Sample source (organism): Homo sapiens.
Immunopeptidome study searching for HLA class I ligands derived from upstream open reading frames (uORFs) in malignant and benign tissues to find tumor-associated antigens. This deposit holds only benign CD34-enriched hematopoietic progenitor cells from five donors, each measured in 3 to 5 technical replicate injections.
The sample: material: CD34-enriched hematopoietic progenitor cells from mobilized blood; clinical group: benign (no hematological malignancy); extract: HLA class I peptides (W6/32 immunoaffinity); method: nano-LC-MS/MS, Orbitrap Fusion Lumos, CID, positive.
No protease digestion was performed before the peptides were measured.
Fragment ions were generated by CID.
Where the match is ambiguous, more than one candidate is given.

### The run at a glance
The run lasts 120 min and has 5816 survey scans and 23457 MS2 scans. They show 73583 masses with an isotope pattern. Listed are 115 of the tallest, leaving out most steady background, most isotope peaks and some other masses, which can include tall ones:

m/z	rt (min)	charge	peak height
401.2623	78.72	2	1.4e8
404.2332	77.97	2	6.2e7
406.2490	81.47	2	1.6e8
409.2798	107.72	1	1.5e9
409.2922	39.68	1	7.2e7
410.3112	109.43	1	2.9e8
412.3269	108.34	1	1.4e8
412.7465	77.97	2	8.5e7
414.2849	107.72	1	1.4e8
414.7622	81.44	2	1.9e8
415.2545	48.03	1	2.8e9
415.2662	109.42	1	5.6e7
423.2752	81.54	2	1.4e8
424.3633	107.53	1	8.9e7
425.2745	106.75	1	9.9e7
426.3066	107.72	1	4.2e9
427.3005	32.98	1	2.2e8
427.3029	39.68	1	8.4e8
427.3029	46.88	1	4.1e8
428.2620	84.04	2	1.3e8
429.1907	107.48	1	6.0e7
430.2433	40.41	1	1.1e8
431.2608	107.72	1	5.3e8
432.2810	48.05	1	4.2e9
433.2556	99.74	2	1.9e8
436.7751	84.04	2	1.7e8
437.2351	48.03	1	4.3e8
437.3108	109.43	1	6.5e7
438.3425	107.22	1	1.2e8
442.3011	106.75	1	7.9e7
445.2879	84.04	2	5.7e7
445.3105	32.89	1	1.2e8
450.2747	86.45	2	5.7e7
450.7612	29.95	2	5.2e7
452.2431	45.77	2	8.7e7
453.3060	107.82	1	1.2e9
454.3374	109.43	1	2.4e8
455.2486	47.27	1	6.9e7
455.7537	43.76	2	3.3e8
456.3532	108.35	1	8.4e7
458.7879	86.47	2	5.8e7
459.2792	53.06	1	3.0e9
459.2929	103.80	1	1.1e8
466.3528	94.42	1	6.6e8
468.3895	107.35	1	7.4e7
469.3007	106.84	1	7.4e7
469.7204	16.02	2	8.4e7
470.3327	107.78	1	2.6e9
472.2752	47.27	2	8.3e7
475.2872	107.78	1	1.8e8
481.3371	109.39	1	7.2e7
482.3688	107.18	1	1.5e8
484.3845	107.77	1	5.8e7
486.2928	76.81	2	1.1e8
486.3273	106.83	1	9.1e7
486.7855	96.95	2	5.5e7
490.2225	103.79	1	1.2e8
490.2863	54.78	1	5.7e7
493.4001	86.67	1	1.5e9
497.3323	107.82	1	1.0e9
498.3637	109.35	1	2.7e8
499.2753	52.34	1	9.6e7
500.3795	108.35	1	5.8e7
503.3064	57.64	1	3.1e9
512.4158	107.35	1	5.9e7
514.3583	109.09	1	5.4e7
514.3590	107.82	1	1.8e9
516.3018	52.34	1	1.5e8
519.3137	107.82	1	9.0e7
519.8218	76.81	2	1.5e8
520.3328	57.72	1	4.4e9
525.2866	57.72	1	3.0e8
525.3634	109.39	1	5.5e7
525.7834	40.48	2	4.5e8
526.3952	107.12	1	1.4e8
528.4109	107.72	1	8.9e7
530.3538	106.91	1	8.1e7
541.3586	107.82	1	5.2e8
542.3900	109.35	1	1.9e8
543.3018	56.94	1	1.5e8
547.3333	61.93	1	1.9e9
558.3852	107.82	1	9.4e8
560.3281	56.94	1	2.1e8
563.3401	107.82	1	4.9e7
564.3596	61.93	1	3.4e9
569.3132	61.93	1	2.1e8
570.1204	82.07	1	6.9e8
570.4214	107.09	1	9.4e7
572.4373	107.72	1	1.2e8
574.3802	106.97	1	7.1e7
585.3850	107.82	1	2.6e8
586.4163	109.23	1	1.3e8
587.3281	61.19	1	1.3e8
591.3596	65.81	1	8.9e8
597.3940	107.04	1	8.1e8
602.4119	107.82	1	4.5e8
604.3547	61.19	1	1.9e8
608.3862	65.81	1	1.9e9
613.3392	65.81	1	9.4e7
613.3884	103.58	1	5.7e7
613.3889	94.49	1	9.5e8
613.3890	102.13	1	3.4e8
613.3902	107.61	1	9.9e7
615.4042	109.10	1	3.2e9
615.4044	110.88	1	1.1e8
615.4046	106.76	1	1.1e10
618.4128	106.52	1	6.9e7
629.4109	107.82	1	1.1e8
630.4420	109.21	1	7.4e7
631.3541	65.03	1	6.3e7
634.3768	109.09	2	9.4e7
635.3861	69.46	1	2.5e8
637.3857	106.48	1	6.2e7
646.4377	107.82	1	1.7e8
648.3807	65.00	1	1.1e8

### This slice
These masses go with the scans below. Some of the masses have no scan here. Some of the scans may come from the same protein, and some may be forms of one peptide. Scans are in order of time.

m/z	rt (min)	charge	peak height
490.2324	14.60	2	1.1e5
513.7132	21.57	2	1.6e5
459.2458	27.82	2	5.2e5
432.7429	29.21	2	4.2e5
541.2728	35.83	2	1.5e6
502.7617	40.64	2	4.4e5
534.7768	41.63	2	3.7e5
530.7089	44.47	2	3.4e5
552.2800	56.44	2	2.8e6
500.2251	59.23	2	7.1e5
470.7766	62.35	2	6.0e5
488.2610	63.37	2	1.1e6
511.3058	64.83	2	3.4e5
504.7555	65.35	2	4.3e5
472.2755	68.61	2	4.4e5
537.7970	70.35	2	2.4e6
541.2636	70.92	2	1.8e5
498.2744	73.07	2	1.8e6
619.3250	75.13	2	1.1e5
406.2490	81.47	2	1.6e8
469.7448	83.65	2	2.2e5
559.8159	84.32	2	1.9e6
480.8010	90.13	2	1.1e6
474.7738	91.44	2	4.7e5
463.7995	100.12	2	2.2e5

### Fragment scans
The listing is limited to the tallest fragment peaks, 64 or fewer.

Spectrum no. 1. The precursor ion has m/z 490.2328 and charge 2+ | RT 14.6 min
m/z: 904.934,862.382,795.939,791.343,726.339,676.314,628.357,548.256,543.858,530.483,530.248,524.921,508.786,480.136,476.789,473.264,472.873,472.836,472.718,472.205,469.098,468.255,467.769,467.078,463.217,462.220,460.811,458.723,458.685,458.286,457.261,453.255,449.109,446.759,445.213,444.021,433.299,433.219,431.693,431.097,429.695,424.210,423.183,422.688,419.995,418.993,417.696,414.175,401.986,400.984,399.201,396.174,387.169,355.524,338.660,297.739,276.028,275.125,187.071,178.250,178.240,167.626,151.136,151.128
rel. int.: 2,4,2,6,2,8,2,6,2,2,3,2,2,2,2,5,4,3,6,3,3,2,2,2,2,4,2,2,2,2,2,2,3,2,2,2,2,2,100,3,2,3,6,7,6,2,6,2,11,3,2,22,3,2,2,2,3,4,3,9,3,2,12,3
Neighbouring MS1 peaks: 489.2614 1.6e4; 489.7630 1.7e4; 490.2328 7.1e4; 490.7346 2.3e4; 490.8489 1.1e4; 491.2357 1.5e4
Possible peptides:
#1 HHSSVQDAV: confident, 99%
Source protein: Nuclear pore complex protein Nup155 (NUP155, O75694)
Interpreted peaks: int. DA = 187.071 | b(2) = 275.125 | b(6)^2 = 338.660 | b(7)-H2O^2 = 387.169 | b(7)^2 = 396.174 | b(8)-H2O^2 = 422.688 | b(8)-NH3^2 = 423.183 | b(8)^2 = 431.693 | b(5)-H2O = 530.248 | b(5) = 548.256 | b(6) = 676.314 | b(7) = 791.343 | b(8) = 862.382

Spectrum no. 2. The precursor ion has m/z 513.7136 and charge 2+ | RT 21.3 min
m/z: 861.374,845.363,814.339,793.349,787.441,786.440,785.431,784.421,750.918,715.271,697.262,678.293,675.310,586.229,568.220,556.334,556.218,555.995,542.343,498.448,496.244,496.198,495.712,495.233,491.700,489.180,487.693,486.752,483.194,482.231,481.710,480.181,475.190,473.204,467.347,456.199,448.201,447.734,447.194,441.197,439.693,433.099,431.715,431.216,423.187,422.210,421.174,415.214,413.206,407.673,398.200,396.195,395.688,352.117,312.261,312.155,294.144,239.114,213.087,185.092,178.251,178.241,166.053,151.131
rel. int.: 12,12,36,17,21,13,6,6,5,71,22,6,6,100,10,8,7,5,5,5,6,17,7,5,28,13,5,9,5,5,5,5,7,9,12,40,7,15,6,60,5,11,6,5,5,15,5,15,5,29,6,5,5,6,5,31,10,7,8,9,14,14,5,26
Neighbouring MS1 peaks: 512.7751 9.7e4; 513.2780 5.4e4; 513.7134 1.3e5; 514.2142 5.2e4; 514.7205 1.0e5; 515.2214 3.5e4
Possible peptides:
#1 DPVEPHGEM[Oxidation]: confident, 99%
Source protein: Transcription intermediary factor 1-beta (TRIM28, Q13263)
Interpreted peaks: y(1) = 166.053 | a(2) = 185.092 | b(2) = 213.087 | b(3)-H2O = 294.144 | b(3) = 312.155 | y(3) = 352.117 | y(7)^2 = 407.673 | a(4) = 413.206 | b(4)-H2O = 423.187 | b(4) = 441.197 | y(8)-H2O^2 = 447.194 | y(8)^2 = 456.199 | p-CH4SO^2 = 481.710 | y(4) = 489.180 | y(5)-H2O = 568.220 | y(5) = 586.229 | b(6) = 675.310 | y(6)-H2O = 697.262 | y(6) = 715.271 | y(7) = 814.339 | b(8) = 861.374

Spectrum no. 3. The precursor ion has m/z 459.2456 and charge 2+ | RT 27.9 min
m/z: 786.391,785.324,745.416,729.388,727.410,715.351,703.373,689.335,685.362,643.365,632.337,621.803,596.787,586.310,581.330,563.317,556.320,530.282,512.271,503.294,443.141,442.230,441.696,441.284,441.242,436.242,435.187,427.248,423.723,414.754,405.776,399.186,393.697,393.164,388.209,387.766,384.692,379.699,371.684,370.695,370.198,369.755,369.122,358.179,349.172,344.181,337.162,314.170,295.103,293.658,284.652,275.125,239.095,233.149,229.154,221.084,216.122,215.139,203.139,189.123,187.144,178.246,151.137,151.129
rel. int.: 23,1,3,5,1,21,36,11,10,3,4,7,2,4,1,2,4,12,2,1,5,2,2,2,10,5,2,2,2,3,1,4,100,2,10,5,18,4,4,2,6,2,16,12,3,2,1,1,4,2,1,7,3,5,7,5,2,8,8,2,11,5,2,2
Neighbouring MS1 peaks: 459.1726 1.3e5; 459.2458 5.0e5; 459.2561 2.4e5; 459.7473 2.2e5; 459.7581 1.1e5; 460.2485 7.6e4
Possible peptides:
#1 HHLPTEAL: confident, 99%
Source protein: Host cell factor 1 (HCFC1, P51610)
Interpreted peaks: y(2) = 203.139 | b(2) = 275.125 | b(5)-H2O^2 = 284.652 | b(5)^2 = 293.658 | y(3)-H2O = 314.170 | b(6)-H2O^2 = 349.172 | b(6)^2 = 358.179 | b(3)-H2O = 370.198 | b(7)-H2O^2 = 384.692 | b(3) = 388.209 | b(7)^2 = 393.697 | int. PTEA = 399.186 | y(5)-H2O = 512.271 | y(5) = 530.282 | b(5) = 586.310 | y(6) = 643.365 | b(6) = 715.351 | b(7) = 786.391

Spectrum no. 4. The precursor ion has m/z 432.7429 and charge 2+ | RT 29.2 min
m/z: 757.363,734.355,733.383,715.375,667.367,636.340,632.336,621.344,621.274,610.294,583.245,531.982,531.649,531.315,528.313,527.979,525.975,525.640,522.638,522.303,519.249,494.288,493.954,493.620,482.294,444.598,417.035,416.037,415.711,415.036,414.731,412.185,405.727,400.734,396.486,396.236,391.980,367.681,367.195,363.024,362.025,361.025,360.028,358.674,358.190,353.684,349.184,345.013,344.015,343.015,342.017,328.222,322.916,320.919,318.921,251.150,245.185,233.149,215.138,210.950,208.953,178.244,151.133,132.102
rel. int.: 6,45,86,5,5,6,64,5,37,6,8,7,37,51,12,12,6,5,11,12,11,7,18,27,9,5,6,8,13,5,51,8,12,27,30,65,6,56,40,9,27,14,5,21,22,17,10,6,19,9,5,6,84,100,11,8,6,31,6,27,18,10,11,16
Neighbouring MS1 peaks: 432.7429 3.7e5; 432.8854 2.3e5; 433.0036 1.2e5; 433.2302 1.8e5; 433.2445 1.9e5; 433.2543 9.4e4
Possible peptides:
#1 SRTSSLTL: fairly confident, 90%
Source protein: Solute carrier family 35 member C2 (SLC35C2, Q9NQQ7)
Interpreted peaks: y(1) = 132.102 | y(2)-H2O = 215.138 | y(2) = 233.149 | y(3)-H2O = 328.222 | b(7)-H2O^2 = 358.190 | b(7)^2 = 367.195 | b(5) = 519.249 | y(6) = 621.344 | b(6) = 632.336 | b(7)-H2O = 715.375 | b(7) = 733.383

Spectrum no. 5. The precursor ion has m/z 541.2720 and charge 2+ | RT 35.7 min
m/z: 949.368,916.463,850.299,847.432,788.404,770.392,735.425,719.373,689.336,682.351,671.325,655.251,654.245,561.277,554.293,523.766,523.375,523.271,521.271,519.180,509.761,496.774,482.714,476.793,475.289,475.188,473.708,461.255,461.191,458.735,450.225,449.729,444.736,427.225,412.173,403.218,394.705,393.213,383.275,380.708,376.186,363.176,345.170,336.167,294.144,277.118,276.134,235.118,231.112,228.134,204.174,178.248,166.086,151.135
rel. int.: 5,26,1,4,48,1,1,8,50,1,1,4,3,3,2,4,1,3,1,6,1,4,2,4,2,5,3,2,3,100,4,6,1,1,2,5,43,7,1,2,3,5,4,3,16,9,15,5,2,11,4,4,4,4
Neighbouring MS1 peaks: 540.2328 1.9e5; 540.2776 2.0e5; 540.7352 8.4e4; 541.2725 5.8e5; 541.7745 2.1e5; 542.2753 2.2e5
Possible peptides:
#1 HPQPTQVQF: fairly confident, 90%
Source protein: Host cell factor 1 (HCFC1, P51610)
Interpreted peaks: y(1) = 166.086 | int. QV = 228.134 | b(2) = 235.118 | y(2)-H2O = 276.134 | y(2)-NH3 = 277.118 | y(2) = 294.144 | b(6)-H2O^2 = 336.167 | b(6)^2 = 345.170 | b(3) = 363.176 | y(3)-NH3 = 376.186 | y(3) = 393.213 | b(7)^2 = 394.705 | b(8)-H2O^2 = 449.729 | b(8)-NH3^2 = 450.225 | b(8)^2 = 458.735 | y(4) = 521.271 | int. PTQVQ = 554.293 | b(5) = 561.277 | b(6)-H2O = 671.325 | b(6) = 689.336 | y(6) = 719.373 | b(7)-H2O = 770.392 | b(7) = 788.404 | y(7) = 847.432 | b(8) = 916.463

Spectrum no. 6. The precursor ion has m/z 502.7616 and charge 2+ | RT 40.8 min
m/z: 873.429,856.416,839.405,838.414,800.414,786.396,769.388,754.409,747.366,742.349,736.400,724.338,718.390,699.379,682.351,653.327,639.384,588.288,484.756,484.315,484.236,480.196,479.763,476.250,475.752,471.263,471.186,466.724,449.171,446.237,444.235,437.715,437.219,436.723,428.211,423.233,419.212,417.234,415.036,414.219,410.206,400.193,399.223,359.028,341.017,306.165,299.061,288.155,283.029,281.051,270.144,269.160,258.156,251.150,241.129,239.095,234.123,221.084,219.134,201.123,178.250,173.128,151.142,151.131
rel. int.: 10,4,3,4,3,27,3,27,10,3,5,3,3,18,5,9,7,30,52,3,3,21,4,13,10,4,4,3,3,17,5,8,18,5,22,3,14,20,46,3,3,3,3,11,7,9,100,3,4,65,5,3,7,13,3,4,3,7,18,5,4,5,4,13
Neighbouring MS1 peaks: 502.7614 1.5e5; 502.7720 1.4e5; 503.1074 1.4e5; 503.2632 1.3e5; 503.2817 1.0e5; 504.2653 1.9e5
Possible peptides:
#1 TRWGSPTSL: confident, 99%
Source protein: Neurobeachin-like protein 2 (NBEAL2, Q6ZNJ1)
Interpreted peaks: y(2)-H2O = 201.123 | y(2) = 219.134 | b(2)-NH3 = 241.129 | b(2) = 258.156 | y(4)-H2O = 399.223 | y(4) = 417.234 | b(8)-H2O^2 = 428.211 | b(8)^2 = 437.219 | b(3) = 444.235 | b(5) = 588.288 | y(7) = 747.366 | b(7) = 786.396

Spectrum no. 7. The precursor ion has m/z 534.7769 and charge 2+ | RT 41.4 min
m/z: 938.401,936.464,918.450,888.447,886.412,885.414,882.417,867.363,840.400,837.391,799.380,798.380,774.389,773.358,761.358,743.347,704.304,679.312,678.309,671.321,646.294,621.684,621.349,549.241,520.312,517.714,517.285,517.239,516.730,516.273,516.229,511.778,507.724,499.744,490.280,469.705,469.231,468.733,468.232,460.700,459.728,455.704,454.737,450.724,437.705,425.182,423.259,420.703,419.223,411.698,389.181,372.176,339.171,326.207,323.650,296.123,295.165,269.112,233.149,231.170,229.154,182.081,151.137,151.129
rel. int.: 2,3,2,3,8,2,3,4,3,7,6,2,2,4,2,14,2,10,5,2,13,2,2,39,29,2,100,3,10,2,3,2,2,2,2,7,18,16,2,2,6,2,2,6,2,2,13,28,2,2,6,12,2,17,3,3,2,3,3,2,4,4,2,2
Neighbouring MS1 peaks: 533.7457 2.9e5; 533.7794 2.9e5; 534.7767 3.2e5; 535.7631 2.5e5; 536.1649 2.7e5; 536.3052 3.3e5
Possible peptides:
#1 NRDYPPPPL: confident, 99%
Source protein: RNA-binding protein 6 (RBM6, P78332)
Interpreted peaks: y(2) = 229.154 | b(5)^2 = 323.650 | y(3) = 326.207 | b(6)^2 = 372.176 | b(7)-H2O^2 = 411.698 | b(7)^2 = 420.703 | y(4) = 423.259 | b(8)^2 = 469.231 | y(5) = 520.312 | b(4) = 549.241 | b(5) = 646.294 | b(6) = 743.347 | b(7) = 840.400
Probably co-isolated: YPQPPSQSY, 2+, precursor 533.74. Ions: y(1) = 182.081 | y(2) = 269.112 | b(3) = 389.181 | y(6) = 678.309 | b(7) = 798.380 | b(8) = 885.414

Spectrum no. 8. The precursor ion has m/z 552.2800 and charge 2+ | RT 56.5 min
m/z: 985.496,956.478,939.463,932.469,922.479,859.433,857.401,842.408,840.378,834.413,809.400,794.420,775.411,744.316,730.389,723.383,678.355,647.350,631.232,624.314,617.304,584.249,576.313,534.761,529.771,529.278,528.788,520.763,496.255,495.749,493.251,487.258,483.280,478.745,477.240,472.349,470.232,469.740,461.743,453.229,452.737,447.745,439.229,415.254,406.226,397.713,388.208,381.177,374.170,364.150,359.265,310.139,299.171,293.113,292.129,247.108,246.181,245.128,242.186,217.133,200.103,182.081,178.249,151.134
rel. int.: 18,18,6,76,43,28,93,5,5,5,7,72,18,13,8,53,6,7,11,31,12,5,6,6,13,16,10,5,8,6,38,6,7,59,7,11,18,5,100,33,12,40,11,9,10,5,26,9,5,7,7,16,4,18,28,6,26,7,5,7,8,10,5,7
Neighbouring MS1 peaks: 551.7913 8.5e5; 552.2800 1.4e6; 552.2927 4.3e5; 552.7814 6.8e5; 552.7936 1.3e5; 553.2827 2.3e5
Possible peptides:
#1 FPEIHVAQY: confident, 99%
Source protein: SNW domain-containing protein 1 (SNW1, Q13573)
Interpreted peaks: y(1) = 182.081 | int. AQ = 200.103 | a(2) = 217.133 | b(2) = 245.128 | y(2)-H2O = 292.129 | y(2)-NH3 = 293.113 | int. VAQ = 299.171 | y(2) = 310.139 | y(3)-NH3 = 364.150 | b(3) = 374.170 | y(3) = 381.177 | b(7)^2 = 397.713 | b(8)-H2O^2 = 452.737 | b(8)-NH3^2 = 453.229 | b(8)^2 = 461.743 | y(8)-H2O^2 = 469.740 | y(8)-NH3^2 = 470.232 | y(8)^2 = 478.745 | b(4) = 487.258 | int. PEIHV = 576.313 | y(5) = 617.304 | b(5) = 624.314 | int. PEIHVA = 647.350 | b(6) = 723.383 | y(6) = 730.389 | b(7) = 794.420 | y(7)-NH3 = 842.408 | y(7) = 859.433 | b(8) = 922.479 | y(8)-NH3 = 939.463 | y(8) = 956.478

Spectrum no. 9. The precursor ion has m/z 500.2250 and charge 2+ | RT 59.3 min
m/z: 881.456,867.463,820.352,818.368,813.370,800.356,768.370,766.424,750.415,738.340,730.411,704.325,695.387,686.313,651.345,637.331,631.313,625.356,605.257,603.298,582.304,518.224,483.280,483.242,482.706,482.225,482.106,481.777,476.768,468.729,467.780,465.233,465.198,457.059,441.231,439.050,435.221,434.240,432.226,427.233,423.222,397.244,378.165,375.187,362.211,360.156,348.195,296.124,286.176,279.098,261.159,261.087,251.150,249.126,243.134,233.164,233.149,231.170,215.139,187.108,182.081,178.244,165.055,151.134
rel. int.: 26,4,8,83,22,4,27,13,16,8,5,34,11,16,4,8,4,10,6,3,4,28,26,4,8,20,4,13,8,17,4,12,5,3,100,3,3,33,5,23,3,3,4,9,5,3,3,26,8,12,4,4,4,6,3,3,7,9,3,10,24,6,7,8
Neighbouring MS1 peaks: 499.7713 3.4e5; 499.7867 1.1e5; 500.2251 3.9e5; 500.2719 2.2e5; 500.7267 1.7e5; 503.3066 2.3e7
Possible peptides:
#1 DPFGTSVNY: confident, 99%
Source protein: tRNA (guanine(27)-N(2))-dimethyltransferase (TRMT1L, Q7Z2T5)
Interpreted peaks: y(1) = 182.081 | y(2)-NH3 = 279.098 | y(2) = 296.124 | b(3) = 360.156 | y(3)-NH3 = 378.165 | y(4)-NH3 = 465.198 | y(4) = 482.225 | b(5) = 518.224 | b(6) = 605.257 | b(7)-H2O = 686.313 | b(7) = 704.325 | b(8)-H2O = 800.356 | b(8) = 818.368
Probably co-isolated: SLHDAIMIV, 2+, precursor 499.77. Ions: y(2) = 231.170 | y(3) = 362.211 | b(6) = 637.331 | b(7) = 768.370 | b(8) = 881.456

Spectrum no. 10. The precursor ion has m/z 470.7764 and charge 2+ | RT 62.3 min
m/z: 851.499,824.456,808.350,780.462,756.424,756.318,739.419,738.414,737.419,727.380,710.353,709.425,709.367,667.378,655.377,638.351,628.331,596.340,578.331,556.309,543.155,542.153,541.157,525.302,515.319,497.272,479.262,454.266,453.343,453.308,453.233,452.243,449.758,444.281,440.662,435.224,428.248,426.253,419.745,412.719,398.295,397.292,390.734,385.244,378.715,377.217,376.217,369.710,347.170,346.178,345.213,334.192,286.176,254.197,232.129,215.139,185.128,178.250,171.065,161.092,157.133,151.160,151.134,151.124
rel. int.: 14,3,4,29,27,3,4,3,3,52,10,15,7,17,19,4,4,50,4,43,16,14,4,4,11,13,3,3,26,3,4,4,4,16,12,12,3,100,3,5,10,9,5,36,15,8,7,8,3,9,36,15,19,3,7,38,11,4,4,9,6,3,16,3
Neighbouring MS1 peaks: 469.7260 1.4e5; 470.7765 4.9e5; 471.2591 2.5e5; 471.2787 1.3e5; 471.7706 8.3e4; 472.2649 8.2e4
Possible peptides:
#1 ALPGSAVLAAA: confident, 99%
Source protein: RELT-like protein 1 (RELL1, Q8IUW5)
Interpreted peaks: a(2) = 157.133 | y(2) = 161.092 | b(2) = 185.128 | y(3) = 232.129 | y(4) = 345.213 | y(5) = 444.281 | b(6)-H2O = 479.262 | b(6) = 497.272 | y(6) = 515.319 | int. PGSAVL = 525.302 | b(7)-H2O = 578.331 | b(7) = 596.340 | b(8) = 709.425 | y(9)-H2O = 738.414 | y(9) = 756.424 | b(9) = 780.462 | b(10) = 851.499

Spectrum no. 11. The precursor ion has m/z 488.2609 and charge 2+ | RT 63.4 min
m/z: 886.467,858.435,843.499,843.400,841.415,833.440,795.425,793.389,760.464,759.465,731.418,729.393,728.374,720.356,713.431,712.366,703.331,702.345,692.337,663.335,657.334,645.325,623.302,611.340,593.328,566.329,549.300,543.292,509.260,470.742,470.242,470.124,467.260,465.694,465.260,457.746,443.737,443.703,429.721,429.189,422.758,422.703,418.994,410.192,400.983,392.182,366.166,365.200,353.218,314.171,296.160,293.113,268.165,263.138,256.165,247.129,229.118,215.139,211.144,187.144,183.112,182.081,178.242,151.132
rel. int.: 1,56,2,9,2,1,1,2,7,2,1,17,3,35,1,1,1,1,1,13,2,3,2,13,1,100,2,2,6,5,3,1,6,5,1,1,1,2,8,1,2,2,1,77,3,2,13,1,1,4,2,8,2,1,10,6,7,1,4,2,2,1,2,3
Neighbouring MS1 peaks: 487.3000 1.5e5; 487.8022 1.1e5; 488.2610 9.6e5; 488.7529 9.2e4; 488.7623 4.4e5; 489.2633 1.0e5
Possible peptides:
#1 AALPNVYEV: confident, 99%
Source protein: DNA replication licensing factor MCM5 (MCM5, P33992)
Interpreted peaks: int. LP = 211.144 | y(2)-H2O = 229.118 | y(2) = 247.129 | b(3) = 256.165 | int. VY = 263.138 | int. YE = 293.113 | b(4) = 353.218 | y(3)-H2O = 392.182 | y(3) = 410.192 | b(5) = 467.260 | y(4) = 509.260 | b(6)-NH3 = 549.300 | b(6) = 566.329 | y(5) = 623.302 | y(6)-H2O = 702.345 | y(6)-NH3 = 703.331 | b(7)-NH3 = 712.366 | y(6) = 720.356 | b(7) = 729.393 | y(7) = 833.440 | b(8)-NH3 = 841.415 | b(8) = 858.435 | y(8)-H2O = 886.467

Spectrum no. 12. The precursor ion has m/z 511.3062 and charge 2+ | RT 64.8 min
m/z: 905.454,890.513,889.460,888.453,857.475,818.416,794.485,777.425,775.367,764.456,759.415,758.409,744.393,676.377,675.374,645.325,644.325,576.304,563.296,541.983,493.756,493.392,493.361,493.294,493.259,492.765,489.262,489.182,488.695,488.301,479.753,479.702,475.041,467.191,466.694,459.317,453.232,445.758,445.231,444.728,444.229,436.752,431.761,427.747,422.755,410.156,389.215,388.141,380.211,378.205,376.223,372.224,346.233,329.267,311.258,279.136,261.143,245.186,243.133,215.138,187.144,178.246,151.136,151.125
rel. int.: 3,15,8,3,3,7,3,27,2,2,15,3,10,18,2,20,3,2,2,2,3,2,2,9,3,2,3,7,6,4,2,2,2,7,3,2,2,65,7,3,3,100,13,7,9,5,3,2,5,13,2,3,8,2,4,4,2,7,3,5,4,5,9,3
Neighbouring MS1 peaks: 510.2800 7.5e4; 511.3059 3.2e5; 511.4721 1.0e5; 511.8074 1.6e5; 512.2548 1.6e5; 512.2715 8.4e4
Possible peptides:
#1 TRFSALTIL: confident, 99%
Source protein: tRNA (32-2'-O)-methyltransferase regulator THADA (THADA, Q6YHU6)
Interpreted peaks: int. LT-CO = 187.144 | int. LT = 215.138 | y(2) = 245.186 | y(3) = 346.233 | b(7)-H2O^2 = 380.211 | b(7)^2 = 389.215 | b(8)-H2O^2 = 436.752 | b(8)^2 = 445.758 | y(4) = 459.317 | b(5) = 563.296 | b(6) = 676.377 | b(7)-H2O = 759.415 | y(7) = 764.456 | b(7) = 777.425 | b(8) = 890.513

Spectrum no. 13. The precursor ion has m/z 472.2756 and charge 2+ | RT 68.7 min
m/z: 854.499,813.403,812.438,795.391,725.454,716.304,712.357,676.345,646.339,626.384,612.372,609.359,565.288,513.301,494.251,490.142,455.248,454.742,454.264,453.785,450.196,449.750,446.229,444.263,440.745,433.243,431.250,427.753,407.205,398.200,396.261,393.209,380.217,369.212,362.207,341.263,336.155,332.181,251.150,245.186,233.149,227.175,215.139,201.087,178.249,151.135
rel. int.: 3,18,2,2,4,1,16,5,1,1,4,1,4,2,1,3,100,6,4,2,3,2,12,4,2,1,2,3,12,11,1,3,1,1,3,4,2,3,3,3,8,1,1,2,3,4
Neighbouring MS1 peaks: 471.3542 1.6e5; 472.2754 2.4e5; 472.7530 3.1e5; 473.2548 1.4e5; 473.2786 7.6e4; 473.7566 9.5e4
Possible peptides:
#1 ALISQVLEA: tentative, 55%
#2 AKLAEVLEA: doubtful, 35%
Source protein: COP9 signalosome complex subunit 7b (COPS7B, Q9H9Q2), if the peptide is right
Interpreted peaks (top candidate): y(2)-H2O = 201.087 | y(3) = 332.181 | y(4) = 431.250 | b(5) = 513.301 | b(6) = 612.372 | y(6) = 646.339 | b(7) = 725.454 | b(8) = 854.499
Probably co-isolated: LHGWAFTL, 2+, precursor 472.75. Ions: y(2) = 233.149 | b(2) = 251.150 | y(3) = 380.217 | b(4) = 494.251 | b(5) = 565.288 | b(6) = 712.357 | b(7) = 813.403

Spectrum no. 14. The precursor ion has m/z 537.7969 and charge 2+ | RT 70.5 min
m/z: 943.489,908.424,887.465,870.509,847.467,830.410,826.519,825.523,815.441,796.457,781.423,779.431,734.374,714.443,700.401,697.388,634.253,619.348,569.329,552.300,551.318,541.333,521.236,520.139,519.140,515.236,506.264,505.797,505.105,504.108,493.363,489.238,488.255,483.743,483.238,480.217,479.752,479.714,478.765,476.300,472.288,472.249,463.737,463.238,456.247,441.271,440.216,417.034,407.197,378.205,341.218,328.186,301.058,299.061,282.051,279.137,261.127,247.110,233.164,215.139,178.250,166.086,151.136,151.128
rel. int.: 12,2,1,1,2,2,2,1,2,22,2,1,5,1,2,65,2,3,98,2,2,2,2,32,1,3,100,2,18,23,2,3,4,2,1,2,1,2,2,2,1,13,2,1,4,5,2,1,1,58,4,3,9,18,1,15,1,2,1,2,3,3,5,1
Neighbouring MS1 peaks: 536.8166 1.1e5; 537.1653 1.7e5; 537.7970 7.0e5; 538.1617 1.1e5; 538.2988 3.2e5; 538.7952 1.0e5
Possible peptides:
#1 VLQDIQVM[Oxidation]L: confident, 99%
Source protein: DNA replication licensing factor MCM5 (MCM5, P33992)
Interpreted peaks: y(2)-CH4SO = 215.139 | int. VM[Oxidation] = 247.110 | y(2)-H2O = 261.127 | y(2) = 279.137 | b(3) = 341.218 | y(3) = 378.205 | b(4) = 456.247 | y(4)-H2O = 488.255 | y(4)-NH3 = 489.238 | p-CH4SO^2 = 505.797 | y(4) = 506.264 | a(5) = 541.333 | b(5)-H2O = 551.318 | b(5)-NH3 = 552.300 | b(5) = 569.329 | y(5) = 619.348 | b(6) = 697.388 | y(6) = 734.374 | b(7)-NH3 = 779.431 | b(7) = 796.457 | b(8) = 943.489

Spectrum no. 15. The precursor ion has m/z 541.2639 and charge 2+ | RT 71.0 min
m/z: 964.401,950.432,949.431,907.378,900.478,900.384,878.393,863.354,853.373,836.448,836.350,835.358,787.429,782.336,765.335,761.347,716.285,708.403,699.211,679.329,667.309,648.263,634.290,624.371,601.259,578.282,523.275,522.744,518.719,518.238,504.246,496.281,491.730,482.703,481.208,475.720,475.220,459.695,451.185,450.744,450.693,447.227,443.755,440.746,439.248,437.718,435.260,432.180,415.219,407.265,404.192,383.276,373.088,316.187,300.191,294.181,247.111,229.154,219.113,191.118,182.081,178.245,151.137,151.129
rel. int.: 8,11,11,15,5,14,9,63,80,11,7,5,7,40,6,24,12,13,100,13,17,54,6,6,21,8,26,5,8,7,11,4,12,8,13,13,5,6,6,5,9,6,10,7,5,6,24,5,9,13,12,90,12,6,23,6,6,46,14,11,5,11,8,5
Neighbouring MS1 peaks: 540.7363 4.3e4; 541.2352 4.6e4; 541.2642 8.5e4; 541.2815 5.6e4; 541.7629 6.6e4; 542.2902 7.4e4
Possible peptides:
#1 FLDQYDAPL: confident, 99%
Source protein: Suppressor of cytokine signaling 3 (SOCS3, O14543)
Interpreted peaks: y(2) = 229.154 | y(3) = 300.191 | y(4) = 415.219 | b(4) = 504.246 | y(5) = 578.282 | b(5) = 667.309 | b(6) = 782.336 | b(7)-H2O = 835.358 | b(7)-NH3 = 836.350 | b(7) = 853.373 | b(8) = 950.432

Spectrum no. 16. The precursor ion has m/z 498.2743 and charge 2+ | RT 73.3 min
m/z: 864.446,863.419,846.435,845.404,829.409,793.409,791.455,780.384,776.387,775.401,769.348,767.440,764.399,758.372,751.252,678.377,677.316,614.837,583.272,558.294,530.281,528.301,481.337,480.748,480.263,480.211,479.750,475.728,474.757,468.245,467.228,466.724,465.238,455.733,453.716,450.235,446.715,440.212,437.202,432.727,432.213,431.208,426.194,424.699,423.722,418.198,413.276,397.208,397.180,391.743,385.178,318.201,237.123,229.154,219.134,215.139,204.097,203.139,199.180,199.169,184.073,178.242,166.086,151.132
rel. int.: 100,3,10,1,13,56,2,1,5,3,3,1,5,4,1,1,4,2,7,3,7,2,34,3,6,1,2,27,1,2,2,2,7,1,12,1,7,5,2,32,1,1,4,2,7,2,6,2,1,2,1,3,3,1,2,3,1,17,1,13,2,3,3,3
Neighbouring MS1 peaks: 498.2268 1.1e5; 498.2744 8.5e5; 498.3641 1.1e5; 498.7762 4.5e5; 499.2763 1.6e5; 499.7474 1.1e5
Possible peptides:
#1 EPLQDPLAL: confident, 99%
Source protein: Transcription factor NF-E2 45 kDa subunit (NFE2, Q16621)
Interpreted peaks: y(2) = 203.139 | int. DPLA = 397.208 | y(4) = 413.276 | b(4)-H2O = 450.235 | b(4) = 468.245 | y(5) = 528.301 | b(5) = 583.272 | b(7)-H2O = 775.401 | b(7)-NH3 = 776.387 | b(7) = 793.409 | b(8)-H2O = 846.435 | b(8) = 864.446
Probably co-isolated: TLSDIM[Oxidation]VSL, 2+, precursor 497.76. Ions: b(2) = 215.139 | y(2) = 219.134 | y(3) = 318.201 | y(4) = 465.238 | b(5) = 530.281 | b(6) = 677.316 | y(7) = 780.384 | b(8) = 863.419

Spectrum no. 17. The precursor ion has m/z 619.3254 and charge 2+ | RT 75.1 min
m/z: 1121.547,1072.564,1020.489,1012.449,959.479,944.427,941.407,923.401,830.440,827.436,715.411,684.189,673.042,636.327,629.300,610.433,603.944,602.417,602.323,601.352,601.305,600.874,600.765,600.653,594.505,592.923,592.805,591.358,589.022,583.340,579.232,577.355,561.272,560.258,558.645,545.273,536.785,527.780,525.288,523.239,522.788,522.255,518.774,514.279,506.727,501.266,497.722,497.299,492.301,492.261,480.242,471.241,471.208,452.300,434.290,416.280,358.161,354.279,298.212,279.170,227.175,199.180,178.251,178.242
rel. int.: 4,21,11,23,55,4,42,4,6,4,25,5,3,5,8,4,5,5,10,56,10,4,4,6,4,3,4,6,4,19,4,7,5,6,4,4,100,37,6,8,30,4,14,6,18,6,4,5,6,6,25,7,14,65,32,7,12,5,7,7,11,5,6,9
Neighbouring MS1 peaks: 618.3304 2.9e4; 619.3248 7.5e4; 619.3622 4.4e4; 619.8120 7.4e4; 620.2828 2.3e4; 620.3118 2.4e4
Possible peptides:
#1 SRASSIIDELF: confident, 99%
Source protein: Clusterin (CLU, P10909)
Interpreted peaks: y(2) = 279.170 | int. IDE = 358.161 | b(9)-H2O^2 = 471.241 | b(9)^2 = 480.242 | y(4) = 523.239 | b(10)-H2O^2 = 527.780 | b(10)^2 = 536.785 | b(6) = 602.323 | y(5) = 636.327 | b(7) = 715.411 | b(8) = 830.440 | b(9) = 959.479 | b(10) = 1072.564

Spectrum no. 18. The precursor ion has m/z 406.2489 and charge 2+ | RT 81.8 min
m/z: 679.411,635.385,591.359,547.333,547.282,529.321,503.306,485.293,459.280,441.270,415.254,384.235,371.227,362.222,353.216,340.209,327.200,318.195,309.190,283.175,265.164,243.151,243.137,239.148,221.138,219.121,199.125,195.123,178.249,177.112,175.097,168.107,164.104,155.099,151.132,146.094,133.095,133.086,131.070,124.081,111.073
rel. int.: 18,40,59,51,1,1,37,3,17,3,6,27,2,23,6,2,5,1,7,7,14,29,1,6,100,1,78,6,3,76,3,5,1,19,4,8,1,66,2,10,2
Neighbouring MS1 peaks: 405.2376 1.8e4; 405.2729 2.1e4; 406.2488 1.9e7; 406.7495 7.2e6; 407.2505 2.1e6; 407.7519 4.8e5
Possible peptides: no confident match

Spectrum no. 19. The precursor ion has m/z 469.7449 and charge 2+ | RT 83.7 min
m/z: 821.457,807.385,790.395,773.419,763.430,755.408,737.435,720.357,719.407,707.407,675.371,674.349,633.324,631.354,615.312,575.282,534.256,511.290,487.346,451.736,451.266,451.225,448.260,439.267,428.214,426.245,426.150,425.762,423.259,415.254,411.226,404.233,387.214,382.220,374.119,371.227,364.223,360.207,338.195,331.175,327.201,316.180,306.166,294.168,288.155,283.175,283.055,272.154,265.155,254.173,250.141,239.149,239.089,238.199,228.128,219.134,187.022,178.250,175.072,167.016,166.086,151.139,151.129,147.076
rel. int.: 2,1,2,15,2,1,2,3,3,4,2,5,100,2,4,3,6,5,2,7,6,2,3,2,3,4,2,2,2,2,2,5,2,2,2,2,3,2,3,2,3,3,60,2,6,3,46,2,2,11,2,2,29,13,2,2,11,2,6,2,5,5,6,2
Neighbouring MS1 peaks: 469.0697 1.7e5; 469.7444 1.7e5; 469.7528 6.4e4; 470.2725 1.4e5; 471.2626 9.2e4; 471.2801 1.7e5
Possible peptides:
#1 SLFDAVSSL: tentative, 50%
#2 VASEFVSSL: doubtful, 25%
#3 GFLSEVSSL: doubtful, 20%
Source protein: 5'-AMP-activated protein kinase subunit gamma-1 (PRKAG1, P54619), if the peptide is right
Interpreted peaks (top candidate): int. SS-CO = 147.076 | int. SS = 175.072 | y(2) = 219.134 | y(3)-H2O = 288.155 | y(3) = 306.166 | b(5) = 534.256 | b(6)-H2O = 615.312 | b(6) = 633.324 | b(7) = 720.357 | b(8) = 807.385

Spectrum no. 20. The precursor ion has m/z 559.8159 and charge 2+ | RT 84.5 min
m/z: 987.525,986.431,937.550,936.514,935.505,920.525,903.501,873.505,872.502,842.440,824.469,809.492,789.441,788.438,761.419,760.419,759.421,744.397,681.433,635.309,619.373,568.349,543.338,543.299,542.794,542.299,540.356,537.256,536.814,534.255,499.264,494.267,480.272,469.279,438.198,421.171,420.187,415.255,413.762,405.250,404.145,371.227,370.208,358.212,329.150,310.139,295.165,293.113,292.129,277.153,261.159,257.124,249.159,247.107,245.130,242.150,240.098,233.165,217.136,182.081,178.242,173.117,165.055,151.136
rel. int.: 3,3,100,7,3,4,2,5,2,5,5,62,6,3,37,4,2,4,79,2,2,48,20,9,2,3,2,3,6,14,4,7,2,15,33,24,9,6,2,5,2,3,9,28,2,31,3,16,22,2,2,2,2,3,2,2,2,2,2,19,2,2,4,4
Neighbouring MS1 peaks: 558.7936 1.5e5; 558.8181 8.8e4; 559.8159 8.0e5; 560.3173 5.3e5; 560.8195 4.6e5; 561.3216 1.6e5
Possible peptides:
#1 LPFPIIQQY: confident, 98%
Source protein: Nucleoporin NDC1 (NDC1, Q9BTX1)
Interpreted peaks: y(1) = 182.081 | int. IQ = 242.150 | int. PF = 245.130 | int. QQ = 257.124 | y(2)-H2O = 292.129 | y(2)-NH3 = 293.113 | y(2) = 310.139 | b(3) = 358.212 | int. IQQ = 370.208 | y(3)-H2O = 420.187 | y(3)-NH3 = 421.171 | y(3) = 438.198 | y(4)-NH3 = 534.255 | a(5) = 540.356 | b(5) = 568.349 | b(6) = 681.433 | y(6)-NH3 = 744.397 | y(6) = 761.419 | b(7) = 809.492 | b(8)-NH3 = 920.525 | b(8) = 937.550

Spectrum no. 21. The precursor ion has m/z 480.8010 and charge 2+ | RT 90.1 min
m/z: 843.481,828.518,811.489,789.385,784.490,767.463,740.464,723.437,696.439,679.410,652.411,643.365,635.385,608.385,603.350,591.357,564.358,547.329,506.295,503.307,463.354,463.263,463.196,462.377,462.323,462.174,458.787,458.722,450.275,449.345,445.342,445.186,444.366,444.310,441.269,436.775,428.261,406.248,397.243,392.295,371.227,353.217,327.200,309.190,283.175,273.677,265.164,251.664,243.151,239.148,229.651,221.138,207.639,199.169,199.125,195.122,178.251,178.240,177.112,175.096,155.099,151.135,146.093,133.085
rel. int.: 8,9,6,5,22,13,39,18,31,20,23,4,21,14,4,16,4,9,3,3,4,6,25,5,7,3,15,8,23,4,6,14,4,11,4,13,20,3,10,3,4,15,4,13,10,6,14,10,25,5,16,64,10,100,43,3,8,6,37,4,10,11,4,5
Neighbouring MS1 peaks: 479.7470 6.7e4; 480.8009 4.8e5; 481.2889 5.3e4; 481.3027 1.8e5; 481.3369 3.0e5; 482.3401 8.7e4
Possible peptides: unidentified

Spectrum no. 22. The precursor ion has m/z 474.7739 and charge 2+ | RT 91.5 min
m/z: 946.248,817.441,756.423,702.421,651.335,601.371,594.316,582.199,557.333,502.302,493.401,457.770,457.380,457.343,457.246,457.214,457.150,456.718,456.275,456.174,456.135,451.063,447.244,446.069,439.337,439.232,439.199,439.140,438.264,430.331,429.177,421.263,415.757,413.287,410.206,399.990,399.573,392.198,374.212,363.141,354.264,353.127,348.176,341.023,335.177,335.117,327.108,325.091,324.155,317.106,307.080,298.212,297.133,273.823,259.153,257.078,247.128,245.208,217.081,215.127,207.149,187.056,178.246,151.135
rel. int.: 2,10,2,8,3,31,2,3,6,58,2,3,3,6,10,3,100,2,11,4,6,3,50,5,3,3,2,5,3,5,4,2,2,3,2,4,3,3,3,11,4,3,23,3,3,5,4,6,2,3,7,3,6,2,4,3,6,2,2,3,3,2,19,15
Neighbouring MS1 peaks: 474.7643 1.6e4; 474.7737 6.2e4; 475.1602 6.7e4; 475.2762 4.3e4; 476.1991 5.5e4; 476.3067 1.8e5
Possible peptides:
#1 ALLGFVTDL: confident, 99%
Source protein: Plasma membrane calcium-transporting ATPase 4 (ATP2B4, P23634)
Interpreted peaks: y(2) = 247.128 | b(3) = 298.212 | y(3) = 348.176 | y(4) = 447.244 | b(5) = 502.302 | y(5) = 594.316 | b(6) = 601.371 | y(6) = 651.335 | b(7) = 702.421 | b(8) = 817.441

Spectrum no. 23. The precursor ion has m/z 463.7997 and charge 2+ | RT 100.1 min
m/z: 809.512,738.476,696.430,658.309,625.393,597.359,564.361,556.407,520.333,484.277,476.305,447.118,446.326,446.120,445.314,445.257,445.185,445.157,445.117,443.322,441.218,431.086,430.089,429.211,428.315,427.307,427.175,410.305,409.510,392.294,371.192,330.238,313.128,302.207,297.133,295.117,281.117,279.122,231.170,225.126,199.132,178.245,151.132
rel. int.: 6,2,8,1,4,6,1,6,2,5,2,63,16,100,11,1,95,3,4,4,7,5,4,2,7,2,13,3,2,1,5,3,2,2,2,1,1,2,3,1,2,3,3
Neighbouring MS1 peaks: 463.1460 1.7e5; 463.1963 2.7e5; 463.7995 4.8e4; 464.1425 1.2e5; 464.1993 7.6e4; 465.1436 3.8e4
Possible peptides:
#1 GLAEILVLV: fairly confident, 85%
Source protein: Kelch-like protein 21 (KLHL21, Q9UJP4)
Interpreted peaks: y(2) = 231.170 | y(3) = 330.238 | b(4) = 371.192 | y(4) = 443.322 | b(5) = 484.277 | y(5) = 556.407 | b(6) = 597.359 | b(7) = 696.430 | y(7)-H2O = 738.476 | b(8) = 809.512

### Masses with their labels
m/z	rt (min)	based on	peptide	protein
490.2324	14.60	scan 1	HHSSVQDAV	NUP155
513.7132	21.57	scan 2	DPVEPHGEM[Oxidation]	TRIM28
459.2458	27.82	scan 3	HHLPTEAL	HCFC1
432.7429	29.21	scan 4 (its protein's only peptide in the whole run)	SRTSSLTL	SLC35C2 (rests on one peptide)
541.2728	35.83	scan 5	HPQPTQVQF	HCFC1
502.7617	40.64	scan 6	TRWGSPTSL	NBEAL2
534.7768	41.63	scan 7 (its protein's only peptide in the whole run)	NRDYPPPPL	RBM6 (rests on one peptide)
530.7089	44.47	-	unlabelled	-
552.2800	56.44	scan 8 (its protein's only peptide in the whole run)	FPEIHVAQY	SNW1 (rests on one peptide)
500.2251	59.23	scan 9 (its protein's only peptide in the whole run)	DPFGTSVNY	TRMT1L (rests on one peptide)
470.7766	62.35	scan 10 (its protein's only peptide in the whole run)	ALPGSAVLAAA	RELL1 (rests on one peptide)
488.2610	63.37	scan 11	AALPNVYEV	MCM5
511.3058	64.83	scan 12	TRFSALTIL	THADA
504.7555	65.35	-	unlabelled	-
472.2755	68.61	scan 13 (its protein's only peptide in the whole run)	ALISQVLEA (uncertain)	COPS7B, if the peptide is right (rests on one peptide)
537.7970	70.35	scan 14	VLQDIQVM[Oxidation]L	MCM5
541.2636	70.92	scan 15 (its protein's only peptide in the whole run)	FLDQYDAPL	SOCS3 (rests on one peptide)
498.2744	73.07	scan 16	EPLQDPLAL	NFE2
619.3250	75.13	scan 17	SRASSIIDELF	CLU
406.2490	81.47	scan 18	likely an ethoxylated polymer, in a series with steps of C2H4O	-
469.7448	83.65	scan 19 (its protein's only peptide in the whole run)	SLFDAVSSL (only a guess)	PRKAG1, if the peptide is right (rests on one peptide)
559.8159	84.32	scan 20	LPFPIIQQY	NDC1
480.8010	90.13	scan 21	unlabelled	-
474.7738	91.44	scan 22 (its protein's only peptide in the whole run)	ALLGFVTDL	ATP2B4 (rests on one peptide)
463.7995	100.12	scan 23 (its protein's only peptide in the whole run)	GLAEILVLV	KLHL21 (rests on one peptide)

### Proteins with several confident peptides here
- Scans 3 and 5: 2 peptides of Host cell factor 1 (HCFC1, P51610). These scans cover residues 1040-1048 and 1710-1717 of its 2035 residues.
- Scans 11 and 14: 2 peptides of DNA replication licensing factor MCM5 (MCM5, P33992). These scans cover residues 120-128 and 326-334 of its 734 residues.